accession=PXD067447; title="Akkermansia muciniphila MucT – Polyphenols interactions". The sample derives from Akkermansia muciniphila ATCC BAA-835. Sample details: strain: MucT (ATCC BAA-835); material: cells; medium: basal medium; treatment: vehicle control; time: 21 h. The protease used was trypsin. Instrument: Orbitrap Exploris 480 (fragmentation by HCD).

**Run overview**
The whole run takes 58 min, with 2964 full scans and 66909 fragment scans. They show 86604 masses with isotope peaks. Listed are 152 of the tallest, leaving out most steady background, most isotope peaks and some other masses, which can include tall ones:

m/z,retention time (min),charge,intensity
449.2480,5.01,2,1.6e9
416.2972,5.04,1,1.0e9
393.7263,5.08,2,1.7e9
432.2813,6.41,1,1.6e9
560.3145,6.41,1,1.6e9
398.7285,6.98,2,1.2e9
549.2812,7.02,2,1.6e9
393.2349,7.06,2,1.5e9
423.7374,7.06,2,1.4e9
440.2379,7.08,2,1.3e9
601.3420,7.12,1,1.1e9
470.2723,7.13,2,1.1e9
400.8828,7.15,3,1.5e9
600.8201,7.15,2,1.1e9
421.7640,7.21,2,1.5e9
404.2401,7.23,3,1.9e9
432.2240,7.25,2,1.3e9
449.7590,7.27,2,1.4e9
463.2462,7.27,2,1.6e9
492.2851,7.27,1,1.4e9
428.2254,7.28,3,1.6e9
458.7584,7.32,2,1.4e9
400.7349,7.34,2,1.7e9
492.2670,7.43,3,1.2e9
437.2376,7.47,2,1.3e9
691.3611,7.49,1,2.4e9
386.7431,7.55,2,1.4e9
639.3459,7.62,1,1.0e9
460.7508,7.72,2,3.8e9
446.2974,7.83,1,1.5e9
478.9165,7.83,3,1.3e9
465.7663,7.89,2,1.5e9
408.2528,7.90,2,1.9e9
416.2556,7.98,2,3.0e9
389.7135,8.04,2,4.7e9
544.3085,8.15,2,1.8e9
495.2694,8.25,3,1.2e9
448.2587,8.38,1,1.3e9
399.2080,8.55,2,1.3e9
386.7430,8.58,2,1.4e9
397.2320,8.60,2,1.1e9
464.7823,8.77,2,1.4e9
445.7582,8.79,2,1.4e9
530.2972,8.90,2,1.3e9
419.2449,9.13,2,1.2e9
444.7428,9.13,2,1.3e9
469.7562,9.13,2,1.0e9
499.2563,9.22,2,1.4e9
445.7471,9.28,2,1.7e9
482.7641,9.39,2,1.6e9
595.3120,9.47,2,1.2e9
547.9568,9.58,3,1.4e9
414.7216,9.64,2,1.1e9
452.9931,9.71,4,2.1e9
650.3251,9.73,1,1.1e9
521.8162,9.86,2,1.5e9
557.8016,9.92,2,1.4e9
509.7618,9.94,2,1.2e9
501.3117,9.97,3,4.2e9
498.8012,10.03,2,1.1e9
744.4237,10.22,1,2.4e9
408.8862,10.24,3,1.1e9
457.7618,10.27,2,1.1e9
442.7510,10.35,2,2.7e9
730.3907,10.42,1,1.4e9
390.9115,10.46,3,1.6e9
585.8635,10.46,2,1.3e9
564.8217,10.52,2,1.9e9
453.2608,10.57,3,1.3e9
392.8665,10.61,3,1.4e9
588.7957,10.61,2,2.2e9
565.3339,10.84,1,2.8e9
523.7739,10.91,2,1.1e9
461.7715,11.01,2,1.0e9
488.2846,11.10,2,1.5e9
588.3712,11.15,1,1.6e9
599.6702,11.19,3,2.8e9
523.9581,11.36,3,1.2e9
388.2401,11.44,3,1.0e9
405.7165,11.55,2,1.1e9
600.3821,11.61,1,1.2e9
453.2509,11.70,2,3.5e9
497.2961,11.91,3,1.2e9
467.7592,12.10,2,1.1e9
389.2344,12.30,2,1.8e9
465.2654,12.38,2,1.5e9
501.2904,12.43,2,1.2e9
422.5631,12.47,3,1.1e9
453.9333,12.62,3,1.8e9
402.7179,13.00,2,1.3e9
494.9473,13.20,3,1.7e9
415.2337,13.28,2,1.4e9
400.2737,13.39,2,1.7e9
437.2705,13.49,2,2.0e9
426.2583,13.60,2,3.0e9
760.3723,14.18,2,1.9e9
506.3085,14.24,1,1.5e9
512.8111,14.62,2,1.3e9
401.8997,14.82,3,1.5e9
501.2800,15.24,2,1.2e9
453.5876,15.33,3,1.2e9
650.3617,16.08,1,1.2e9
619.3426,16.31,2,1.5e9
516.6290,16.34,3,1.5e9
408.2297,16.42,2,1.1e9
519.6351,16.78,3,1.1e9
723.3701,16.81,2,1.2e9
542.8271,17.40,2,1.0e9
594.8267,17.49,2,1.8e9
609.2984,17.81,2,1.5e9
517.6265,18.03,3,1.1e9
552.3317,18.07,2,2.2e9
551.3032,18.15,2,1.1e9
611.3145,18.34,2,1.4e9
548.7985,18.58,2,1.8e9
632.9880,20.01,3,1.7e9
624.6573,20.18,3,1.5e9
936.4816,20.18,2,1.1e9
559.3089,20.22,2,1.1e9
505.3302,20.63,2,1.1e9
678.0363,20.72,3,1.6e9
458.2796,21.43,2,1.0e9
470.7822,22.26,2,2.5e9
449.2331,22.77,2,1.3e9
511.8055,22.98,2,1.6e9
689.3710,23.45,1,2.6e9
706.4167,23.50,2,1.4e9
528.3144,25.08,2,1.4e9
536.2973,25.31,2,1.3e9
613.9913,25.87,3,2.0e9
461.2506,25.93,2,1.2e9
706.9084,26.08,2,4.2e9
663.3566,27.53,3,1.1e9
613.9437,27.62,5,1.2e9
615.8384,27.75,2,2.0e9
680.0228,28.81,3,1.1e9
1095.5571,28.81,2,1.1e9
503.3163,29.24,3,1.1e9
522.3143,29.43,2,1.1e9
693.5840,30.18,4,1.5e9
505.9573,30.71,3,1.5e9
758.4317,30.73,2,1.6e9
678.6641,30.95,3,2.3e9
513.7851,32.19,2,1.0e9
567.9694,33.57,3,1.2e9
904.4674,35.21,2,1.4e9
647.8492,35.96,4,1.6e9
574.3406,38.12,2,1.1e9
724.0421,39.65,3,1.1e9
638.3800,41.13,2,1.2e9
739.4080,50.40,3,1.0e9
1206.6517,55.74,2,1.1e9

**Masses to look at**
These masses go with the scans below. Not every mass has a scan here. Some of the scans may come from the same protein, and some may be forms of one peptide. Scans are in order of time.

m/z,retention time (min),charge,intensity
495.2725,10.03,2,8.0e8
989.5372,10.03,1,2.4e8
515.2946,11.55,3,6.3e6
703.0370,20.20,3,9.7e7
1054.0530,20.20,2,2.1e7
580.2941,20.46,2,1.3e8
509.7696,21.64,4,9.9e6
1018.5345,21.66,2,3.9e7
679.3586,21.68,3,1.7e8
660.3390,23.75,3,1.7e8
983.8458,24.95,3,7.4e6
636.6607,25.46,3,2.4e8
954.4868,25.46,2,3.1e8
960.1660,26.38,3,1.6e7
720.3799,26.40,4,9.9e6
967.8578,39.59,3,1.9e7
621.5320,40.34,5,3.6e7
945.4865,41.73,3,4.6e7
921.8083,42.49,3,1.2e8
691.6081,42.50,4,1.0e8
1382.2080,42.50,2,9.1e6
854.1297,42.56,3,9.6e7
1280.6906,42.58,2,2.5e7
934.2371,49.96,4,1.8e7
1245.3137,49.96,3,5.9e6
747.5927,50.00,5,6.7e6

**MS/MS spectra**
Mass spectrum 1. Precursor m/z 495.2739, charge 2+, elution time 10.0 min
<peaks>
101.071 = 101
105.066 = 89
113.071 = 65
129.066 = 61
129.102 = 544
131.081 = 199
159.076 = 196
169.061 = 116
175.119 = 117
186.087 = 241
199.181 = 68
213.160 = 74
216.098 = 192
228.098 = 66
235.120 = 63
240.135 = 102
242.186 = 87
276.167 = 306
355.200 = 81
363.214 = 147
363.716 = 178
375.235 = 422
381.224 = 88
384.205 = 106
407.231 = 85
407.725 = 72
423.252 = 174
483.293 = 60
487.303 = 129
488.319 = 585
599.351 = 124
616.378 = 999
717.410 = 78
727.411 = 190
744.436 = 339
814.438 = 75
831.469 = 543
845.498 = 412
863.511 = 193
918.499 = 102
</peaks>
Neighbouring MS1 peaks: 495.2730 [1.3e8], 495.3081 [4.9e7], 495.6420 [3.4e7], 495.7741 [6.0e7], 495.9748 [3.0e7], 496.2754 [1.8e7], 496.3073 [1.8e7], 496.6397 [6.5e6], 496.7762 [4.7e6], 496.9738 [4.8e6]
Marked peaks: {"y5": 616.378, "y4": 488.319, "y7": 831.469, "y3": 375.235, "y6": 744.436, "y2": 276.167, "a2": 131.081, "b2": 159.076, "internal SQ": 216.098, "y6-NH3": 727.411, "y6-H2O^2": 363.716, "y5-NH3": 599.351, "y1": 175.119, "y8": 918.499, "immonium Q": 101.071, "y7-H2O^2": 407.231, "y7-NH3": 814.438, "internal LV": 213.160, "y7-NH3^2": 407.725, "b3-H2O": 228.098}
Call: ASSQQLVTR
Match confidence: 99%
Lower-ranked matches: none close
Source protein: Small ribosomal subunit protein uS4 (rpsD, B2UNG3)

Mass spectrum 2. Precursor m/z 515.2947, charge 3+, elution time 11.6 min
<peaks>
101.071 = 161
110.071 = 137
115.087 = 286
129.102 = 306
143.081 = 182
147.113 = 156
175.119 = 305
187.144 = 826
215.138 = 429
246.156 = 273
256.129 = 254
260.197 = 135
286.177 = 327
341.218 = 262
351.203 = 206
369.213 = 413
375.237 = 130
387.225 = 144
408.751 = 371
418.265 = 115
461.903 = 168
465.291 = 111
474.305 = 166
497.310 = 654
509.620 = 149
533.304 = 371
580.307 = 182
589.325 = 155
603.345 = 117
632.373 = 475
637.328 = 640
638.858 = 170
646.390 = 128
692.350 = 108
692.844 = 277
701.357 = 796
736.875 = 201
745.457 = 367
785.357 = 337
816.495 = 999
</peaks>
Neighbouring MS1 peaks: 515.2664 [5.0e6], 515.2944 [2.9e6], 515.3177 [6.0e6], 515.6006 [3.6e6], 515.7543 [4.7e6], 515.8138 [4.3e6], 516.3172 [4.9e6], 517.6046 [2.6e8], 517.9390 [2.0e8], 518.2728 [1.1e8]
Marked peaks: {"y1-H2O": 129.102, "y12^2": 638.858, "immonium Q": 101.071, "y1": 147.113, "y11^2": 589.325, "prec-NH3^3": 509.620, "immonium H": 110.071, "y6": 646.390}
Call: [+26.0157]-QLVSHGHITVNGKK
Match confidence: 30%
Lower-ranked matches: another sequence or form [70%]
Source protein: Small ribosomal subunit protein uS4 (rpsD, B2UNG3), if the peptide is right

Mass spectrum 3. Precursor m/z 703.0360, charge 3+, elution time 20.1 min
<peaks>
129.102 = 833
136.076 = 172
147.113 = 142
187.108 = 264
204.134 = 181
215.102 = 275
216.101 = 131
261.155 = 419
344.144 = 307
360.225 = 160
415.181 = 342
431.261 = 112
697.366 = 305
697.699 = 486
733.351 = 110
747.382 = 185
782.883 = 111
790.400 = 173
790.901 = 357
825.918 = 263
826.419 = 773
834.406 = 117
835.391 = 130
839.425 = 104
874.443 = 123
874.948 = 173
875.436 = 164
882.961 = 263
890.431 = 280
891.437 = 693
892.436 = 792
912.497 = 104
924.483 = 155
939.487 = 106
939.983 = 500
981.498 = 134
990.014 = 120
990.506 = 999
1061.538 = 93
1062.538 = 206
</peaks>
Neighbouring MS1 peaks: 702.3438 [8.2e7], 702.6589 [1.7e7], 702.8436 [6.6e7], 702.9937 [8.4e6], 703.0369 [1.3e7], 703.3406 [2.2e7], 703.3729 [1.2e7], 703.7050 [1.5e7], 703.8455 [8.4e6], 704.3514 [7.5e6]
Marked peaks: {"y1-H2O": 129.102, "prec-NH3^3 iso1": 697.699, "y3": 261.155, "prec-NH3^3": 697.366, "y2-NH3": 187.108, "y16^2": 825.918, "y2": 204.134, "b16^2 iso1": 874.948, "y15^2": 790.400, "immonium Y": 136.076, "y4": 360.225, "y1": 147.113, "y19-NH3^2": 981.498, "b16^2": 874.443, "y19^2": 990.014, "y5": 431.261, "y18^2": 939.487}
Call: KTNIASYSC[+71.0371]RPGDVIAVGGK
Match confidence: 35%
Lower-ranked matches: another sequence or form [65%]
Source protein: Small ribosomal subunit protein uS4 (rpsD, B2UNG3), if the peptide is right

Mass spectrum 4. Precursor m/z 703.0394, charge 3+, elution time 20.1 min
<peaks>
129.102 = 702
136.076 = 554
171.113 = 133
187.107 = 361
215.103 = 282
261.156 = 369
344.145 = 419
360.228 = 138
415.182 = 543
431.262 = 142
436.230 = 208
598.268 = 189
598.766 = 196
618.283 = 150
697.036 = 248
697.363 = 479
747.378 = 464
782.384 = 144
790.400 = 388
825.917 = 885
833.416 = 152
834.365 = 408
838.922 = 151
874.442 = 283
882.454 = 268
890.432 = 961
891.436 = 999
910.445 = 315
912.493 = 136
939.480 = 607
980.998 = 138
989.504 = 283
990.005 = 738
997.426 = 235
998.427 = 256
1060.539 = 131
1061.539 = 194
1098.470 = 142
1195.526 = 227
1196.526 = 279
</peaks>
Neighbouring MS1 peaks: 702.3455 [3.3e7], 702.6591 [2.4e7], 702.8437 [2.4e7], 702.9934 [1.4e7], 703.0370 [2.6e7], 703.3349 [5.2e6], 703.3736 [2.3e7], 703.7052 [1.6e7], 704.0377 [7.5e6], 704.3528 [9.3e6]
Marked peaks: {"y16^2": 825.917, "y19^2": 990.005, "y1-H2O": 129.102, "y18^2": 939.480, "immonium Y": 136.076, "prec-NH3^3": 697.363, "y15^2": 790.400, "y3": 261.156, "y2-NH3": 187.107, "b16^2": 874.442, "internal DV": 215.103, "y17^2": 882.454, "prec-H2O^3": 697.036, "b15^2": 838.922, "b14^2": 782.384, "y5": 431.262, "y4": 360.228, "b19^2": 980.998, "internal AV": 171.113}
Call: KTNIASYSC[+71.0371]RPGDVIAVGGK
Match confidence: 65%
Lower-ranked matches: another sequence or form [35%]
Source protein: Small ribosomal subunit protein uS4 (rpsD, B2UNG3), if the peptide is right

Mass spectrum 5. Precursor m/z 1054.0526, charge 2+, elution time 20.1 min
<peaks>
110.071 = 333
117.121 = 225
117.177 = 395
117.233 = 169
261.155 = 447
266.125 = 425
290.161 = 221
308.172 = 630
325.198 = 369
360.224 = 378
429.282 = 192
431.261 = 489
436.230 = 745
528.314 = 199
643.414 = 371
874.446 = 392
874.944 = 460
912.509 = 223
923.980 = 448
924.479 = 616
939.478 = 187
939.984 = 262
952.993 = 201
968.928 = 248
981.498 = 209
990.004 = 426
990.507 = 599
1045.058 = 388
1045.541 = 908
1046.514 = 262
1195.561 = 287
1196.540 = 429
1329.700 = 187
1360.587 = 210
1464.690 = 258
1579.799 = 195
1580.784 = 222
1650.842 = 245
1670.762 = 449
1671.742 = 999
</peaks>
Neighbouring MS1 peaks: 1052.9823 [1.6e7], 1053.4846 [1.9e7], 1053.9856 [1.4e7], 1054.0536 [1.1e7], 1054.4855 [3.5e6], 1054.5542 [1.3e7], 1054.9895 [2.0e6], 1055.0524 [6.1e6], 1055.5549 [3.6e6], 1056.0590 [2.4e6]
Marked peaks: {"prec-NH3^2": 1045.541, "b17^2 iso1": 924.479, "y19^2 iso1": 990.507, "y5": 431.261, "b16^2 iso1": 874.944, "b17^2": 923.980, "y3": 261.155, "y19^2": 990.004, "b16^2": 874.446, "prec-H2O^2": 1045.058, "y4": 360.224, "y7": 643.414, "y18^2 iso1": 939.984, "b13": 1464.690, "y16": 1650.842, "y10": 912.509, "y19-NH3^2": 981.498, "b5": 528.314, "y15": 1579.799, "y13": 1329.700, "y18^2": 939.478}
Call: KTNIASYSC[+71.0371]RPGDVIAVGGK
Match confidence: 70%
Lower-ranked matches: another sequence or form [30%]
Source protein: Small ribosomal subunit protein uS4 (rpsD, B2UNG3), if the peptide is right

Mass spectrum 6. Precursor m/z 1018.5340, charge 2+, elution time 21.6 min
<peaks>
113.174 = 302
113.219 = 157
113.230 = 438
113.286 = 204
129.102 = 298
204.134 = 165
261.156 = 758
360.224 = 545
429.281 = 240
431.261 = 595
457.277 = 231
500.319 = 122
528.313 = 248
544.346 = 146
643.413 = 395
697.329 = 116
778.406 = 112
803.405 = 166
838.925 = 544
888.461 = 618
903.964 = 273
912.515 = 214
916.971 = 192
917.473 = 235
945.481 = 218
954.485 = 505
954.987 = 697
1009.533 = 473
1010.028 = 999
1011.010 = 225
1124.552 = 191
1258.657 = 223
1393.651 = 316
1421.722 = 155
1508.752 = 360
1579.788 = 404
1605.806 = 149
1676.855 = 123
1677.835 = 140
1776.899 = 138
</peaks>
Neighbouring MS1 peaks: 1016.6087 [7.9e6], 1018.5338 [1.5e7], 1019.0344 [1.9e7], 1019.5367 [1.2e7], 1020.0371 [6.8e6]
Marked peaks: {"prec-NH3^2": 1010.028, "y3": 261.156, "y19^2 iso1": 954.987, "b17^2": 888.461, "y5": 431.261, "y4": 360.224, "b16^2": 838.925, "y19^2": 954.485, "prec-H2O^2": 1009.533, "y16": 1579.788, "y7": 643.413, "y15": 1508.752, "b13": 1393.651, "y1-H2O": 129.102, "y18^2": 903.964, "b5": 528.313, "a4": 429.281, "b18^2 iso1": 917.473, "b4": 457.277, "y13": 1258.657, "b19^2": 945.481, "y10": 912.515, "b18^2": 916.971, "b10": 1124.552, "b15^2": 803.405, "y2": 204.134, "y14": 1421.722, "b15": 1605.806, "y6": 544.346, "b16": 1676.855, "a5": 500.319, "b13^2": 697.329, "b7": 778.406}
Call: KTNIASYSCRPGDVIAVGGK
Match confidence: 99%
Lower-ranked matches: none close
Source protein: Small ribosomal subunit protein uS4 (rpsD, B2UNG3)

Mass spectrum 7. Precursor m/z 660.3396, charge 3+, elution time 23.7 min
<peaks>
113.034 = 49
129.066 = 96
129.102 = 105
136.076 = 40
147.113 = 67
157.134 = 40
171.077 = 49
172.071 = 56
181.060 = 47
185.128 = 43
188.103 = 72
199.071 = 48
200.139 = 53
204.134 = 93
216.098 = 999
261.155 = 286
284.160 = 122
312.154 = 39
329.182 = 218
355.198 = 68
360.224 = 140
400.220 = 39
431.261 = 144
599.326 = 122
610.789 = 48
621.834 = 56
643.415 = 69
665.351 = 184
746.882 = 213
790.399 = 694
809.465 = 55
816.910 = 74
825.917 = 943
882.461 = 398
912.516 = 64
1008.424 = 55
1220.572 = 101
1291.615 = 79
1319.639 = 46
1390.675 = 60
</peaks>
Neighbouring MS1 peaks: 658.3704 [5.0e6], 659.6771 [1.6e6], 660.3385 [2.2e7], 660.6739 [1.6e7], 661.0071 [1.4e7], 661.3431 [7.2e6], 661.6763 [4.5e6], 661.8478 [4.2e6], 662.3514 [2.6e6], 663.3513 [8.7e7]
Against scan 6, this peptide measures about 57.06 Da lighter. Recurring here: scan 6's y2, y3, y4, y5, y7 and y10. Moved by the same mass: scan 6's b4 to 400.220.
Marked peaks: {"b2": 216.098, "y16^2": 825.917, "y15^2": 790.399, "y17^2": 882.461, "y3": 261.155, "b3": 329.182, "y14^2": 746.882, "y13^2": 665.351, "y5": 431.261, "y4": 360.224, "y1-H2O": 129.102, "y2": 204.134, "y16-H2O^2": 816.910, "a2": 188.103, "y7": 643.415, "y1": 147.113, "y10": 912.516, "y12^2": 621.834, "b2-NH3": 199.071, "internal IA": 185.128, "immonium Y": 136.076, "internal IA-CO": 157.134, "b3-NH3": 312.154, "b4": 400.220}
Call: TNIASYSC[+71.0371]RPGDVIAVGGK
Match confidence: 75%
Lower-ranked matches: another sequence or form [25%]
Source protein: Small ribosomal subunit protein uS4 (rpsD, B2UNG3), if the peptide is right

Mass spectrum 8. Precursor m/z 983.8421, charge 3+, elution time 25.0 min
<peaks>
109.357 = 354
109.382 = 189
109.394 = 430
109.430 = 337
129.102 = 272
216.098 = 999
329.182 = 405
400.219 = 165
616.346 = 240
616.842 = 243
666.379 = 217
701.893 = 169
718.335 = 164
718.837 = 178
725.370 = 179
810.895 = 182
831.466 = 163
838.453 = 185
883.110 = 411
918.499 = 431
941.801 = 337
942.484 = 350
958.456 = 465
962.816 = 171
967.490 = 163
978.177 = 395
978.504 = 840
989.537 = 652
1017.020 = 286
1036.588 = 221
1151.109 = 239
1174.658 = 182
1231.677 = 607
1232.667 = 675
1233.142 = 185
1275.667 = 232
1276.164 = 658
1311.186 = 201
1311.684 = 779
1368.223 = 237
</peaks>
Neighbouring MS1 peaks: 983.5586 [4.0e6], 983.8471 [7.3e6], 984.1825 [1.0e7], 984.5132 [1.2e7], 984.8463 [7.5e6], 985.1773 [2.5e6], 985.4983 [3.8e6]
Marked peaks: {"b2": 216.098, "prec-NH3^3 iso1": 978.504, "y24^2 iso1": 1276.164, "y9": 989.537, "y12": 1231.677, "y8": 918.499, "b3": 329.182, "prec-NH3^3": 978.177, "y12^2 iso1": 616.842, "y12^2": 616.346, "y24^2": 1275.667, "y25^2": 1311.186, "y11": 1174.658, "b13^2 iso1": 718.837, "b4": 400.219, "b13^2": 718.335, "y7": 831.466}
Call: TNIASYSC[+71.0371]RPGDVIAVGGKASSQQLVTR
Match confidence: 35%
Lower-ranked matches: another sequence or form [65%]
Source protein: Small ribosomal subunit protein uS4 (rpsD, B2UNG3), if the peptide is right

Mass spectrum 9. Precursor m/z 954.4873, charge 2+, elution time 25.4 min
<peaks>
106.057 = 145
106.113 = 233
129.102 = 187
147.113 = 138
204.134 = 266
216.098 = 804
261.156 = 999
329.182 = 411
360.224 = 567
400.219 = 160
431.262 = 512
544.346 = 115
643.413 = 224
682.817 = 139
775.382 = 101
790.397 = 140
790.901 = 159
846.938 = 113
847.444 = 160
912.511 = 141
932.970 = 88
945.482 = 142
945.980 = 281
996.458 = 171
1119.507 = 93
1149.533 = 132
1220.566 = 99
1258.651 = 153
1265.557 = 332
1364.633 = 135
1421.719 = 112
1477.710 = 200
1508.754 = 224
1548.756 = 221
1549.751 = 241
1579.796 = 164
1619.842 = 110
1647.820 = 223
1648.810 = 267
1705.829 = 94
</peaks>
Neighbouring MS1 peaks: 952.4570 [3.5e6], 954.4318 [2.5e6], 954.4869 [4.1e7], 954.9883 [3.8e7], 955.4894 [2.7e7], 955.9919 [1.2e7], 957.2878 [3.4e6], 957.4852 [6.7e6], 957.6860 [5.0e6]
Against scan 6, the neutral mass is about 128.09 Da lighter. Shared peaks include that scan's y5, y6, y7, y10, y13, y14, y15 and y16. Moved by the same mass: scan 6's b4 to 329.182 (b3 here), b5 to 400.219 (b4 here), b10 to 996.458 (b9 here), b13 to 1265.557 (b12 here), b15 to 1477.710 (b14 here).
Marked peaks: {"y3": 261.156, "b2": 216.098, "y4": 360.224, "y5": 431.262, "b3": 329.182, "b12": 1265.557, "prec-NH3^2": 945.980, "b16 iso1": 1648.810, "y2": 204.134, "b15 iso1": 1549.751, "y7": 643.413, "y15": 1508.754, "b16": 1647.820, "b15": 1548.756, "b14": 1477.710, "y1-H2O": 129.102, "b9": 996.458, "y16": 1579.796, "b4": 400.219, "y17^2 iso1": 847.444, "y16^2 iso1": 790.901, "y13": 1258.651, "prec-H2O^2": 945.482, "y10": 912.511, "y16^2": 790.397, "b13^2": 682.817, "y1": 147.113, "b13": 1364.633, "y6": 544.346, "y17^2": 846.938, "y14": 1421.719}
Call: TNIASYSCRPGDVIAVGGK
Match confidence: 99%
Lower-ranked matches: none close
Source protein: Small ribosomal subunit protein uS4 (rpsD, B2UNG3)

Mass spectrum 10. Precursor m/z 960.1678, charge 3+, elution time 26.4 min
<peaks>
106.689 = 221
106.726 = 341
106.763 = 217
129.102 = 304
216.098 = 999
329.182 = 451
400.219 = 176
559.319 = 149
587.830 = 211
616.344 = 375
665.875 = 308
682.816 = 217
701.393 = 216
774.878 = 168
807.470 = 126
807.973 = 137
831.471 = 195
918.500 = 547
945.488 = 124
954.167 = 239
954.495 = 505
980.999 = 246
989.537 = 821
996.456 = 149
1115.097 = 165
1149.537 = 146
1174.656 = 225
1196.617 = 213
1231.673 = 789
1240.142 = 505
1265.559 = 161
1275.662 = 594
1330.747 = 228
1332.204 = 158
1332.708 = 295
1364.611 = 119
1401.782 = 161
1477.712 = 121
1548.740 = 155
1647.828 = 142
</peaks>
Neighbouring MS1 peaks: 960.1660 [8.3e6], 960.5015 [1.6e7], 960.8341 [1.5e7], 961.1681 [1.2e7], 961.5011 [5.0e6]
Relative to scan 9, this peptide measures about 970.52 Da heavier. Shared peaks include scan 9's b3, b4, b9, b12, b13^2, b14, b15 and b16. Moved by the same mass, divided by the ion's charge: scan 9's y2 to 1174.656 (y11 here), y3 to 1231.673 (y12 here), y4 to 1330.747 (y13 here), y5 to 1401.782 (y14 here), y16^2 to 1275.662 (y25^2 here).
Marked peaks: {"b2": 216.098, "y9": 989.537, "y12": 1231.673, "y25^2": 1275.662, "y8": 918.500, "prec-NH3^3": 954.495, "y24^2": 1240.142, "b3": 329.182, "y12^2": 616.344, "y13^2": 665.875, "y26^2 iso1": 1332.708, "b20^2": 980.999, "prec-H2O^3": 954.167, "y13": 1330.747, "y11": 1174.656, "b13^2": 682.816, "y14^2": 701.393, "y23^2": 1196.617, "y11^2": 587.830, "y7": 831.471, "b4": 400.219, "b15^2": 774.878, "y22^2": 1115.097, "b12": 1265.559, "y14": 1401.782, "y26^2": 1332.204, "b15": 1548.740, "y10^2": 559.319, "b9": 996.456, "b16": 1647.828, "y16^2 iso1": 807.973, "y16^2": 807.470, "b19^2": 945.488, "b14": 1477.712}
Call: TNIASYSCRPGDVIAVGGKASSQQLVTR
Match confidence: 99%
Lower-ranked matches: none close
Source protein: Small ribosomal subunit protein uS4 (rpsD, B2UNG3)

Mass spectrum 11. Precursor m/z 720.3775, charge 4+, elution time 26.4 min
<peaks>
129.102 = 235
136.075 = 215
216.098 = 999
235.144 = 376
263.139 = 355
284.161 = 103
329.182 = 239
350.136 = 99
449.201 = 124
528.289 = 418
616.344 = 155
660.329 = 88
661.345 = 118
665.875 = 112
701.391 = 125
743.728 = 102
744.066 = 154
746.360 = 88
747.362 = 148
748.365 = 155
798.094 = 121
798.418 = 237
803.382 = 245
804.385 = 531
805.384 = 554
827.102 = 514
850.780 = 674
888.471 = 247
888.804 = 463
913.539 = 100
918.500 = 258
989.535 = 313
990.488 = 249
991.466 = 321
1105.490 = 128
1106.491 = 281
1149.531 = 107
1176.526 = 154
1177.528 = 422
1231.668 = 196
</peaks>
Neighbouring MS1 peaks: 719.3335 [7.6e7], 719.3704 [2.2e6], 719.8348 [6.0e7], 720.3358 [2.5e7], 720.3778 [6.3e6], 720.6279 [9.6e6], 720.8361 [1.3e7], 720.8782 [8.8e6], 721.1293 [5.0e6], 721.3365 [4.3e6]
Same neutral mass as scan 10, at another charge and at about the same time. The peaks in common include that scan's b2, b3, y8, y9, y12, y12^2, y13^2 and y14^2.
Marked peaks: {"b2": 216.098, "y25^3": 850.780, "y24^3": 827.102, "y26^3 iso1": 888.804, "y9": 989.535, "y8": 918.500, "y26^3": 888.471, "b3": 329.182, "immonium Y": 136.075, "y12": 1231.668, "y12^2": 616.344, "y22^3 iso1": 744.066, "y14^2": 701.391, "y23^3": 798.094, "y13^2": 665.875, "y22^3": 743.728}
Call: TNIASYSCRPGDVIAVGGKASSQQLVTR
Match confidence: 90%
Lower-ranked matches: none close
Source protein: Small ribosomal subunit protein uS4 (rpsD, B2UNG3)
Looks chimeric with: VYADWGSMPANAR (2+, m/z 719.33): b2 263.139, b4 449.201, y5 528.289, y7 746.360, y8 803.382

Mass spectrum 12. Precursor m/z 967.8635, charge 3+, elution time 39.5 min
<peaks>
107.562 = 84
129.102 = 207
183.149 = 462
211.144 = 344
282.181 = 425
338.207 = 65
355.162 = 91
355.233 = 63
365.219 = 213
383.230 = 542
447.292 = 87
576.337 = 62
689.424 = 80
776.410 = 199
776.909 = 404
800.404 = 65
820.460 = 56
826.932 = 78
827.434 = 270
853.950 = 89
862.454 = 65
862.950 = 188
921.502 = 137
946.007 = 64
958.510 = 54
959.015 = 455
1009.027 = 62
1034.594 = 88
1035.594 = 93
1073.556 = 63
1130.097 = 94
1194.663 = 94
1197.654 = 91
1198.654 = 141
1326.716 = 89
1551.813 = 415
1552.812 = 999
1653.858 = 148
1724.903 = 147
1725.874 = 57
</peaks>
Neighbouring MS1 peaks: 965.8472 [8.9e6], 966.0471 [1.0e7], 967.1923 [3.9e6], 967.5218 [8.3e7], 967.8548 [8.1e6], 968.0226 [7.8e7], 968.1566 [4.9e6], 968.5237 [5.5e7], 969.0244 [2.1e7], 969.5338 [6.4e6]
Marked peaks: no ion series assigned
Call: unassigned

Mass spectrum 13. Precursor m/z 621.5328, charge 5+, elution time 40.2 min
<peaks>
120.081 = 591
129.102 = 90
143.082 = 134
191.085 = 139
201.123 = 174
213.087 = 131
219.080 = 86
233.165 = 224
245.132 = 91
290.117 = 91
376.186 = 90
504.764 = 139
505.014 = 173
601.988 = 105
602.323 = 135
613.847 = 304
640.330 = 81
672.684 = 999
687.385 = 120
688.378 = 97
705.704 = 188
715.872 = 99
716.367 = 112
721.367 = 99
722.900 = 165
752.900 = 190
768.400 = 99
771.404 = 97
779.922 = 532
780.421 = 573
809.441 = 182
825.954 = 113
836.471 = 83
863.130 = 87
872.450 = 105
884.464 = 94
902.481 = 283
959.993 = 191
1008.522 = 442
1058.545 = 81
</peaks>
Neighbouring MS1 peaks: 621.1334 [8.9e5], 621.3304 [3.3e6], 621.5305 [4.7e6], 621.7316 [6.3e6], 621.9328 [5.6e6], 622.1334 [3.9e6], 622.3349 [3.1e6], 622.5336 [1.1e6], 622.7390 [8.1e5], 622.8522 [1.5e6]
Marked peaks: {"y17^3": 672.684, "immonium F": 120.081, "y17^2": 1008.522, "y15^2": 902.481, "a2": 233.165, "y16^2": 959.993, "y13^2": 752.900, "y18^3": 705.704, "y14^2": 809.441, "internal TV": 201.123, "y15^3 iso1": 602.323, "internal PD": 213.087, "y15^3": 601.988, "y23^3": 872.450, "y12^2": 688.378, "b7-H2O": 771.404, "b3": 376.186, "y16^3": 640.330}
Call: FLDLTQATVVPDWLECDRDKLTGKIAR
Match confidence: 90%
Lower-ranked matches: none close
Source protein: Small ribosomal subunit protein uS4 (rpsD, B2UNG3)

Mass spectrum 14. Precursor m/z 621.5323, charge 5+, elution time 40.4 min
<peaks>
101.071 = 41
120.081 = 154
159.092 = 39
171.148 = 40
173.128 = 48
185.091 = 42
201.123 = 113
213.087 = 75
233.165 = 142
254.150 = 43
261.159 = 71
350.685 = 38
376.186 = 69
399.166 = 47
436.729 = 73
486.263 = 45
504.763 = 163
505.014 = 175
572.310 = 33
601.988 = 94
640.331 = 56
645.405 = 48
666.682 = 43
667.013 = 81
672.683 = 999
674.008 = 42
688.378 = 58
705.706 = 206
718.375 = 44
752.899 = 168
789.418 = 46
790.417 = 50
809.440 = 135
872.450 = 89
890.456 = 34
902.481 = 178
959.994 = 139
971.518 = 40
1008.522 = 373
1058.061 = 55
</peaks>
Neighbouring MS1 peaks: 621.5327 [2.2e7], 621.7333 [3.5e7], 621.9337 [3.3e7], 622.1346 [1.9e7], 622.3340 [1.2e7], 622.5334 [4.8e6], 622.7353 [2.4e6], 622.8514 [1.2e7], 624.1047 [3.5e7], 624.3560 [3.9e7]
Same precursor as scan 13 and at about the same time. Recurring here: that scan's y14^2, y15^2, y15^3, y16^2, y16^3, y17^2, y17^3 and y18^3.
Marked peaks: {"y17^3": 672.683, "y17^2": 1008.522, "y18^3": 705.706, "y15^2": 902.481, "y13^2": 752.899, "immonium F": 120.081, "a2": 233.165, "y16^2": 959.994, "y14^2": 809.440, "internal TV": 201.123, "y15^3": 601.988, "internal PD": 213.087, "b2": 261.159, "b3": 376.186, "y12^2": 688.378, "y16^3": 640.331, "y18^2": 1058.061, "internal TV-CO": 173.128, "y6": 645.405, "internal PDW": 399.166, "b7": 789.418, "b6": 718.375, "internal PD-CO": 185.091, "immonium Q": 101.071, "b9-H2O": 971.518, "immonium W": 159.092, "b8": 890.456, "b5-H2O": 572.310}
Call: FLDLTQATVVPDWLECDRDKLTGKIAR
Match confidence: 99%
Lower-ranked matches: none close
Source protein: Small ribosomal subunit protein uS4 (rpsD, B2UNG3)

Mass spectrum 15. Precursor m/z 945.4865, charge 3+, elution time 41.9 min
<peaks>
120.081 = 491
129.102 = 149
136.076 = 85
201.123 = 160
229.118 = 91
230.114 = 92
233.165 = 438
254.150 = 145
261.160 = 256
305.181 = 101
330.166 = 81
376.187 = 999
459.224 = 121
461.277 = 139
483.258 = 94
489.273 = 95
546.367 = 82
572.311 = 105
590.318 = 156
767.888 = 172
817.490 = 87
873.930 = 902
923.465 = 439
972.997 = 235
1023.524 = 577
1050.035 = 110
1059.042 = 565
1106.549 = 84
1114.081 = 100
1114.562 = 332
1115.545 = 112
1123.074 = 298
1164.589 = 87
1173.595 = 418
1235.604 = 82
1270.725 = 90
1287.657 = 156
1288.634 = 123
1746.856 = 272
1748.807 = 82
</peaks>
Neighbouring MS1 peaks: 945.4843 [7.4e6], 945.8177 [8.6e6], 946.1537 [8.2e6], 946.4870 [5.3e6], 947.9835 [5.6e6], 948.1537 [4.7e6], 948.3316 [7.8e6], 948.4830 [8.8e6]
Compared with scan 14, this peptide measures about 269.19 Da lighter. Recurring here: that scan's b2 and b3. Shifted by that mass, divided by the ion's charge: that scan's y15^2 to 767.888 (y12^2 here), y17^2 to 873.930 (y14^2 here), y18^2 to 923.465 (y15^2 here).
Marked peaks: {"b3": 376.187, "y14^2": 873.930, "y17^2": 1023.524, "y18^2": 1059.042, "immonium F": 120.081, "y15^2": 923.465, "a2": 233.165, "y20^2": 1173.595, "y19-NH3^2": 1114.562, "y19^2": 1123.074, "y14": 1746.856, "b2": 261.160, "y16^2": 972.997, "y12^2": 767.888, "y4-NH3^2": 201.123, "y22^2": 1287.657, "b5": 590.318, "y1-H2O": 129.102, "a4": 461.277, "y18-H2O^2": 1050.035, "b5-H2O": 572.311, "y3": 305.181, "y19-H2O^2": 1114.081, "b4": 489.273, "internal TQ": 230.114, "internal LD": 229.118, "y7": 817.490, "y20-H2O^2": 1164.589, "y9": 1106.549, "y10": 1235.604, "y5": 546.367, "internal DLT": 330.166}
Call: FLDLTQATVVPDWLEC[+71.0371]DRDKLTGK
Match confidence: 70%
Lower-ranked matches: another sequence or form [30%]
Source protein: Small ribosomal subunit protein uS4 (rpsD, B2UNG3), if the peptide is right

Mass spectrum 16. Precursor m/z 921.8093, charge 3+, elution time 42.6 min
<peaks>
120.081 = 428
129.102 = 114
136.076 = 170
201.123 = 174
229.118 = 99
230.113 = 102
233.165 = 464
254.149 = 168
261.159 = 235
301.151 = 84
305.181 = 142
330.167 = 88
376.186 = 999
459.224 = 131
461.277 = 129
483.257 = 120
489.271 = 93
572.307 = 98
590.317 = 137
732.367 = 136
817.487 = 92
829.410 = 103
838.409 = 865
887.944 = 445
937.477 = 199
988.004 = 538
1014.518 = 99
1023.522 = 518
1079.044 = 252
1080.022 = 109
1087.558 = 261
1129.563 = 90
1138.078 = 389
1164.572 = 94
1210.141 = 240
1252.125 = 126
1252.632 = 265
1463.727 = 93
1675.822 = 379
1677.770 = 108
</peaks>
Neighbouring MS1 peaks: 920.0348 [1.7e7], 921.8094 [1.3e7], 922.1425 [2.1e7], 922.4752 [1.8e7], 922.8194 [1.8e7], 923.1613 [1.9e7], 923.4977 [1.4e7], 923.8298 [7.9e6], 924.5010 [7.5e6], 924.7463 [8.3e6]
Compared with scan 14, the neutral mass is about 340.22 Da lighter. Shared peaks include scan 14's b2 and b3. Moved by the same mass, divided by the ion's charge: that scan's y6 to 305.181 (y3 here), y15^2 to 732.367 (y12^2 here), y17^2 to 838.409 (y14^2 here), y18^2 to 887.944 (y15^2 here).
Marked peaks: {"b3": 376.186, "y14^2": 838.409, "y17^2": 988.004, "y18^2": 1023.522, "a2": 233.165, "y15^2": 887.944, "immonium F": 120.081, "y20^2": 1138.078, "y14": 1675.822, "y22^2 iso1": 1252.632, "y19^2": 1087.558, "y19-NH3^2": 1079.044, "b2": 261.159, "y16^2": 937.477, "y4-NH3^2": 201.123, "y3": 305.181, "b5": 590.317, "y12^2": 732.367, "a4": 461.277, "y22^2": 1252.125, "y1-H2O": 129.102, "y14-H2O^2": 829.410, "internal TQ": 230.113, "y18-H2O^2": 1014.518, "internal LD": 229.118, "b5-H2O": 572.307, "y10": 1164.572, "y12": 1463.727, "b4": 489.271, "y7": 817.487, "y20-NH3^2": 1129.563, "internal DLT": 330.167, "internal TQA": 301.151}
Call: FLDLTQATVVPDWLECDRDKLTGK
Match confidence: 99%
Lower-ranked matches: none close
Source protein: Small ribosomal subunit protein uS4 (rpsD, B2UNG3)

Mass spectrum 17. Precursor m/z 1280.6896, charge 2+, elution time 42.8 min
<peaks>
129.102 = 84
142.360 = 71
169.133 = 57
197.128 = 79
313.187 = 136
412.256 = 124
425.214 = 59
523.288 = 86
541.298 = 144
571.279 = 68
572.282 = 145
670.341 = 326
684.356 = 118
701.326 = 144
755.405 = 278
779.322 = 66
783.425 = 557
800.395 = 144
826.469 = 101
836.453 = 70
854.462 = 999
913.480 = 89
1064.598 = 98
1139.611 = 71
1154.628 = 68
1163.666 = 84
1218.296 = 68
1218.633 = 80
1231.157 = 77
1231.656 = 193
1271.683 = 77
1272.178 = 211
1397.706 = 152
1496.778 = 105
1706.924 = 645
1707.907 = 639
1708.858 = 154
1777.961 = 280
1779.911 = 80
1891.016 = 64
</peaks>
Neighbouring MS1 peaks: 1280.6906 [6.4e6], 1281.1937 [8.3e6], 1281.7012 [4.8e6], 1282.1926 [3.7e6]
Marked peaks: {"b8": 854.462, "y14": 1706.924, "b7": 783.425, "b6": 670.341, "y15": 1777.961, "prec-NH3^2": 1272.178, "y21^2 iso1": 1231.656, "y11": 1397.706, "y4": 572.282, "y5": 701.326, "y6": 800.395, "b5": 541.298, "internal PSK": 313.187, "b4": 412.256, "internal PSKEEI": 684.356, "y12": 1496.778, "a8": 826.469, "b10": 1064.598, "y7": 913.480, "b5-H2O": 523.288, "b11": 1163.666, "b2": 197.128, "prec-H2O^2": 1271.683, "y21^2": 1231.157, "b8-H2O": 836.453, "y9": 1154.628, "y3": 425.214, "a2": 169.133}
Call: VPSKEEIAPIVNEQLIVEFYSR
Match confidence: 99%
Lower-ranked matches: none close
Source protein: Small ribosomal subunit protein uS4 (rpsD, B2UNG3)

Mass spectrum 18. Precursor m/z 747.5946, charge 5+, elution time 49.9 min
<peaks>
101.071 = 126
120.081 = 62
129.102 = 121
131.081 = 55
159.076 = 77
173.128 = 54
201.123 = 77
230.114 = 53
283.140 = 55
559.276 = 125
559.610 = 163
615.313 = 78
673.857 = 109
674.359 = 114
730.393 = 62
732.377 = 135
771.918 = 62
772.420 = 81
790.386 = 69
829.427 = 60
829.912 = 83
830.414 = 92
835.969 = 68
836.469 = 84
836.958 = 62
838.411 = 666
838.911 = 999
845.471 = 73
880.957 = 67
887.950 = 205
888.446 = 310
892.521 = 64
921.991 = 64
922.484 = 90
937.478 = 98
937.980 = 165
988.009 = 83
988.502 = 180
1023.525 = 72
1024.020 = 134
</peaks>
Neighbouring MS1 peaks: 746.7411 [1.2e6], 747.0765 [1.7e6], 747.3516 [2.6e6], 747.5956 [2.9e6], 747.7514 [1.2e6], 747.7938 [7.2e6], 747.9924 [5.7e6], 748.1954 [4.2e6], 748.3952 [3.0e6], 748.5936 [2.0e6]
Compared with scan 16, this peptide measures about 970.53 Da heavier. The peaks in common include scan 16's y12^2, y14^2, y15^2, y16^2, y17^2 and y18^2.
Marked peaks: {"y14^2 iso1": 838.911, "y14^2": 838.411, "y15^2 iso1": 888.446, "y15^2": 887.950, "y17^2 iso1": 988.502, "y16^2 iso1": 937.980, "y14^3 iso1": 559.610, "y12^2": 732.377, "y18^2 iso1": 1024.020, "immonium Q": 101.071, "y14^3": 559.276, "y1-H2O": 129.102, "b12^2 iso1": 674.359, "b12^2": 673.857, "y16^2": 937.478, "y14-NH3^2 iso1": 830.414, "b17-NH3^2": 922.484, "y14-NH3^2": 829.912, "y17^2": 988.009, "b14-NH3^2": 772.420, "b6": 615.313, "b2": 159.076, "y4-NH3^2": 201.123, "y18^2": 1023.525, "b17-H2O^2": 921.991, "b14-H2O^2": 771.918, "immonium F": 120.081, "b13^2": 730.393, "a2": 131.081, "internal TQ": 230.114}
Call: ASSQQLVTRFLDLTQATVVPDWLECDRDKLTGK
Match confidence: 90%
Lower-ranked matches: none close
Source protein: Small ribosomal subunit protein uS4 (rpsD, B2UNG3)

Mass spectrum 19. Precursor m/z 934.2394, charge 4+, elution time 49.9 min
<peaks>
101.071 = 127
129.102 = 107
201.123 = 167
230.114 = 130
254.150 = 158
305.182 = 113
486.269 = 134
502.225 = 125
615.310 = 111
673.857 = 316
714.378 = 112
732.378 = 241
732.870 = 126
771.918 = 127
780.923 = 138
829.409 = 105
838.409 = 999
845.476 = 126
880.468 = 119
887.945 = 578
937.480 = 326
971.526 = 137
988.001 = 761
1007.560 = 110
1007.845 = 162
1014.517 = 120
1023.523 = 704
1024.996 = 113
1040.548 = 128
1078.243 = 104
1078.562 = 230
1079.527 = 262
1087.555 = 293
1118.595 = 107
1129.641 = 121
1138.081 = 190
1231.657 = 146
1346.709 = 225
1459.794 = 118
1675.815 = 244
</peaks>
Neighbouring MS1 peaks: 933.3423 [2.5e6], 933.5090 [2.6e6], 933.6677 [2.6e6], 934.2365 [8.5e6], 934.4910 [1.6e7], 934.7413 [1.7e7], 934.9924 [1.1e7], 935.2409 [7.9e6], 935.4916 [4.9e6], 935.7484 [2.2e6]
Same neutral mass as scan 18, at another charge and at about the same time. Recurring here: scan 18's b6, b12^2, y12^2, y14^2, y15^2, y16^2, y17^2 and y18^2.
Marked peaks: {"y14^2": 838.409, "y17^2": 988.001, "y18^2": 1023.523, "y15^2": 887.945, "y16^2": 937.480, "b12^2": 673.857, "y19^2": 1087.555, "y14": 1675.815, "y12^2": 732.378, "b12": 1346.709, "y20^2": 1138.081, "y4-NH3^2": 201.123, "b14^2": 780.923, "b9": 971.526, "b9^2": 486.269, "internal TQ": 230.114, "y27^3": 1040.548, "b14-H2O^2": 771.918, "immonium Q": 101.071, "b5": 502.225, "y18-H2O^2": 1014.517, "b16^2": 880.468, "b13": 1459.794, "y3": 305.182, "b7": 714.378, "b6": 615.310, "y1-H2O": 129.102, "b10": 1118.595, "y14-H2O^2": 829.409, "y28^3": 1078.243}
Call: ASSQQLVTRFLDLTQATVVPDWLECDRDKLTGK
Match confidence: 99%
Lower-ranked matches: none close
Source protein: Small ribosomal subunit protein uS4 (rpsD, B2UNG3)

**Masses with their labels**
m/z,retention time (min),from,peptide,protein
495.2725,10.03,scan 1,ASSQQLVTR,rpsD
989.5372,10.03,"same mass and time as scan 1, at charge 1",ASSQQLVTR,rpsD
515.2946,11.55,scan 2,[+26.0157]-QLVSHGHITVNGKK (only a guess),"rpsD, if the peptide is right"
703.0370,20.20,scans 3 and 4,KTNIASYSC[+71.0371]RPGDVIAVGGK (uncertain),"rpsD, if the peptide is right"
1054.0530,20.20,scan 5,KTNIASYSC[+71.0371]RPGDVIAVGGK (uncertain),"rpsD, if the peptide is right"
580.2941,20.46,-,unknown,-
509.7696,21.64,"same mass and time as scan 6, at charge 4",KTNIASYSCRPGDVIAVGGK,rpsD
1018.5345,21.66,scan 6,KTNIASYSCRPGDVIAVGGK,rpsD
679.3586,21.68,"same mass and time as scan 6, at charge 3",KTNIASYSCRPGDVIAVGGK,rpsD
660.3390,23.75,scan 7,TNIASYSC[+71.0371]RPGDVIAVGGK (uncertain),"rpsD, if the peptide is right"
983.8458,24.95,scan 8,TNIASYSC[+71.0371]RPGDVIAVGGKASSQQLVTR (only a guess),"rpsD, if the peptide is right"
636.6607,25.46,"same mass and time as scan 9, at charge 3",TNIASYSCRPGDVIAVGGK,rpsD
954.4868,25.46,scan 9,TNIASYSCRPGDVIAVGGK,rpsD
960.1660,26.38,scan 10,TNIASYSCRPGDVIAVGGKASSQQLVTR,rpsD
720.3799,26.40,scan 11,TNIASYSCRPGDVIAVGGKASSQQLVTR,rpsD
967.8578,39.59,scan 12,unknown,-
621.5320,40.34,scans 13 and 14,FLDLTQATVVPDWLECDRDKLTGKIAR,rpsD
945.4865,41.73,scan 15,FLDLTQATVVPDWLEC[+71.0371]DRDKLTGK (uncertain),"rpsD, if the peptide is right"
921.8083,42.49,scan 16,FLDLTQATVVPDWLECDRDKLTGK,rpsD
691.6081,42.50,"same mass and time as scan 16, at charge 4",FLDLTQATVVPDWLECDRDKLTGK,rpsD
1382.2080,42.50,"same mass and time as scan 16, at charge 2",FLDLTQATVVPDWLECDRDKLTGK,rpsD
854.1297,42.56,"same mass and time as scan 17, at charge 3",VPSKEEIAPIVNEQLIVEFYSR,rpsD
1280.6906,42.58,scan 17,VPSKEEIAPIVNEQLIVEFYSR,rpsD
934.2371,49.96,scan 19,ASSQQLVTRFLDLTQATVVPDWLECDRDKLTGK,rpsD
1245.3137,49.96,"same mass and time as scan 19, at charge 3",ASSQQLVTRFLDLTQATVVPDWLECDRDKLTGK,rpsD
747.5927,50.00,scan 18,ASSQQLVTRFLDLTQATVVPDWLECDRDKLTGK,rpsD

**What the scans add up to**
- Scans 1, 6, 9, 10, 11, 13, 14, 16, 17, 18 and 19: 8 peptides of Small ribosomal subunit protein uS4 (rpsD, B2UNG3). These scans cover residues 126-203 of its 203 residues. Scans 2, 3, 4, 5, 7, 8 and 15 may belong here too.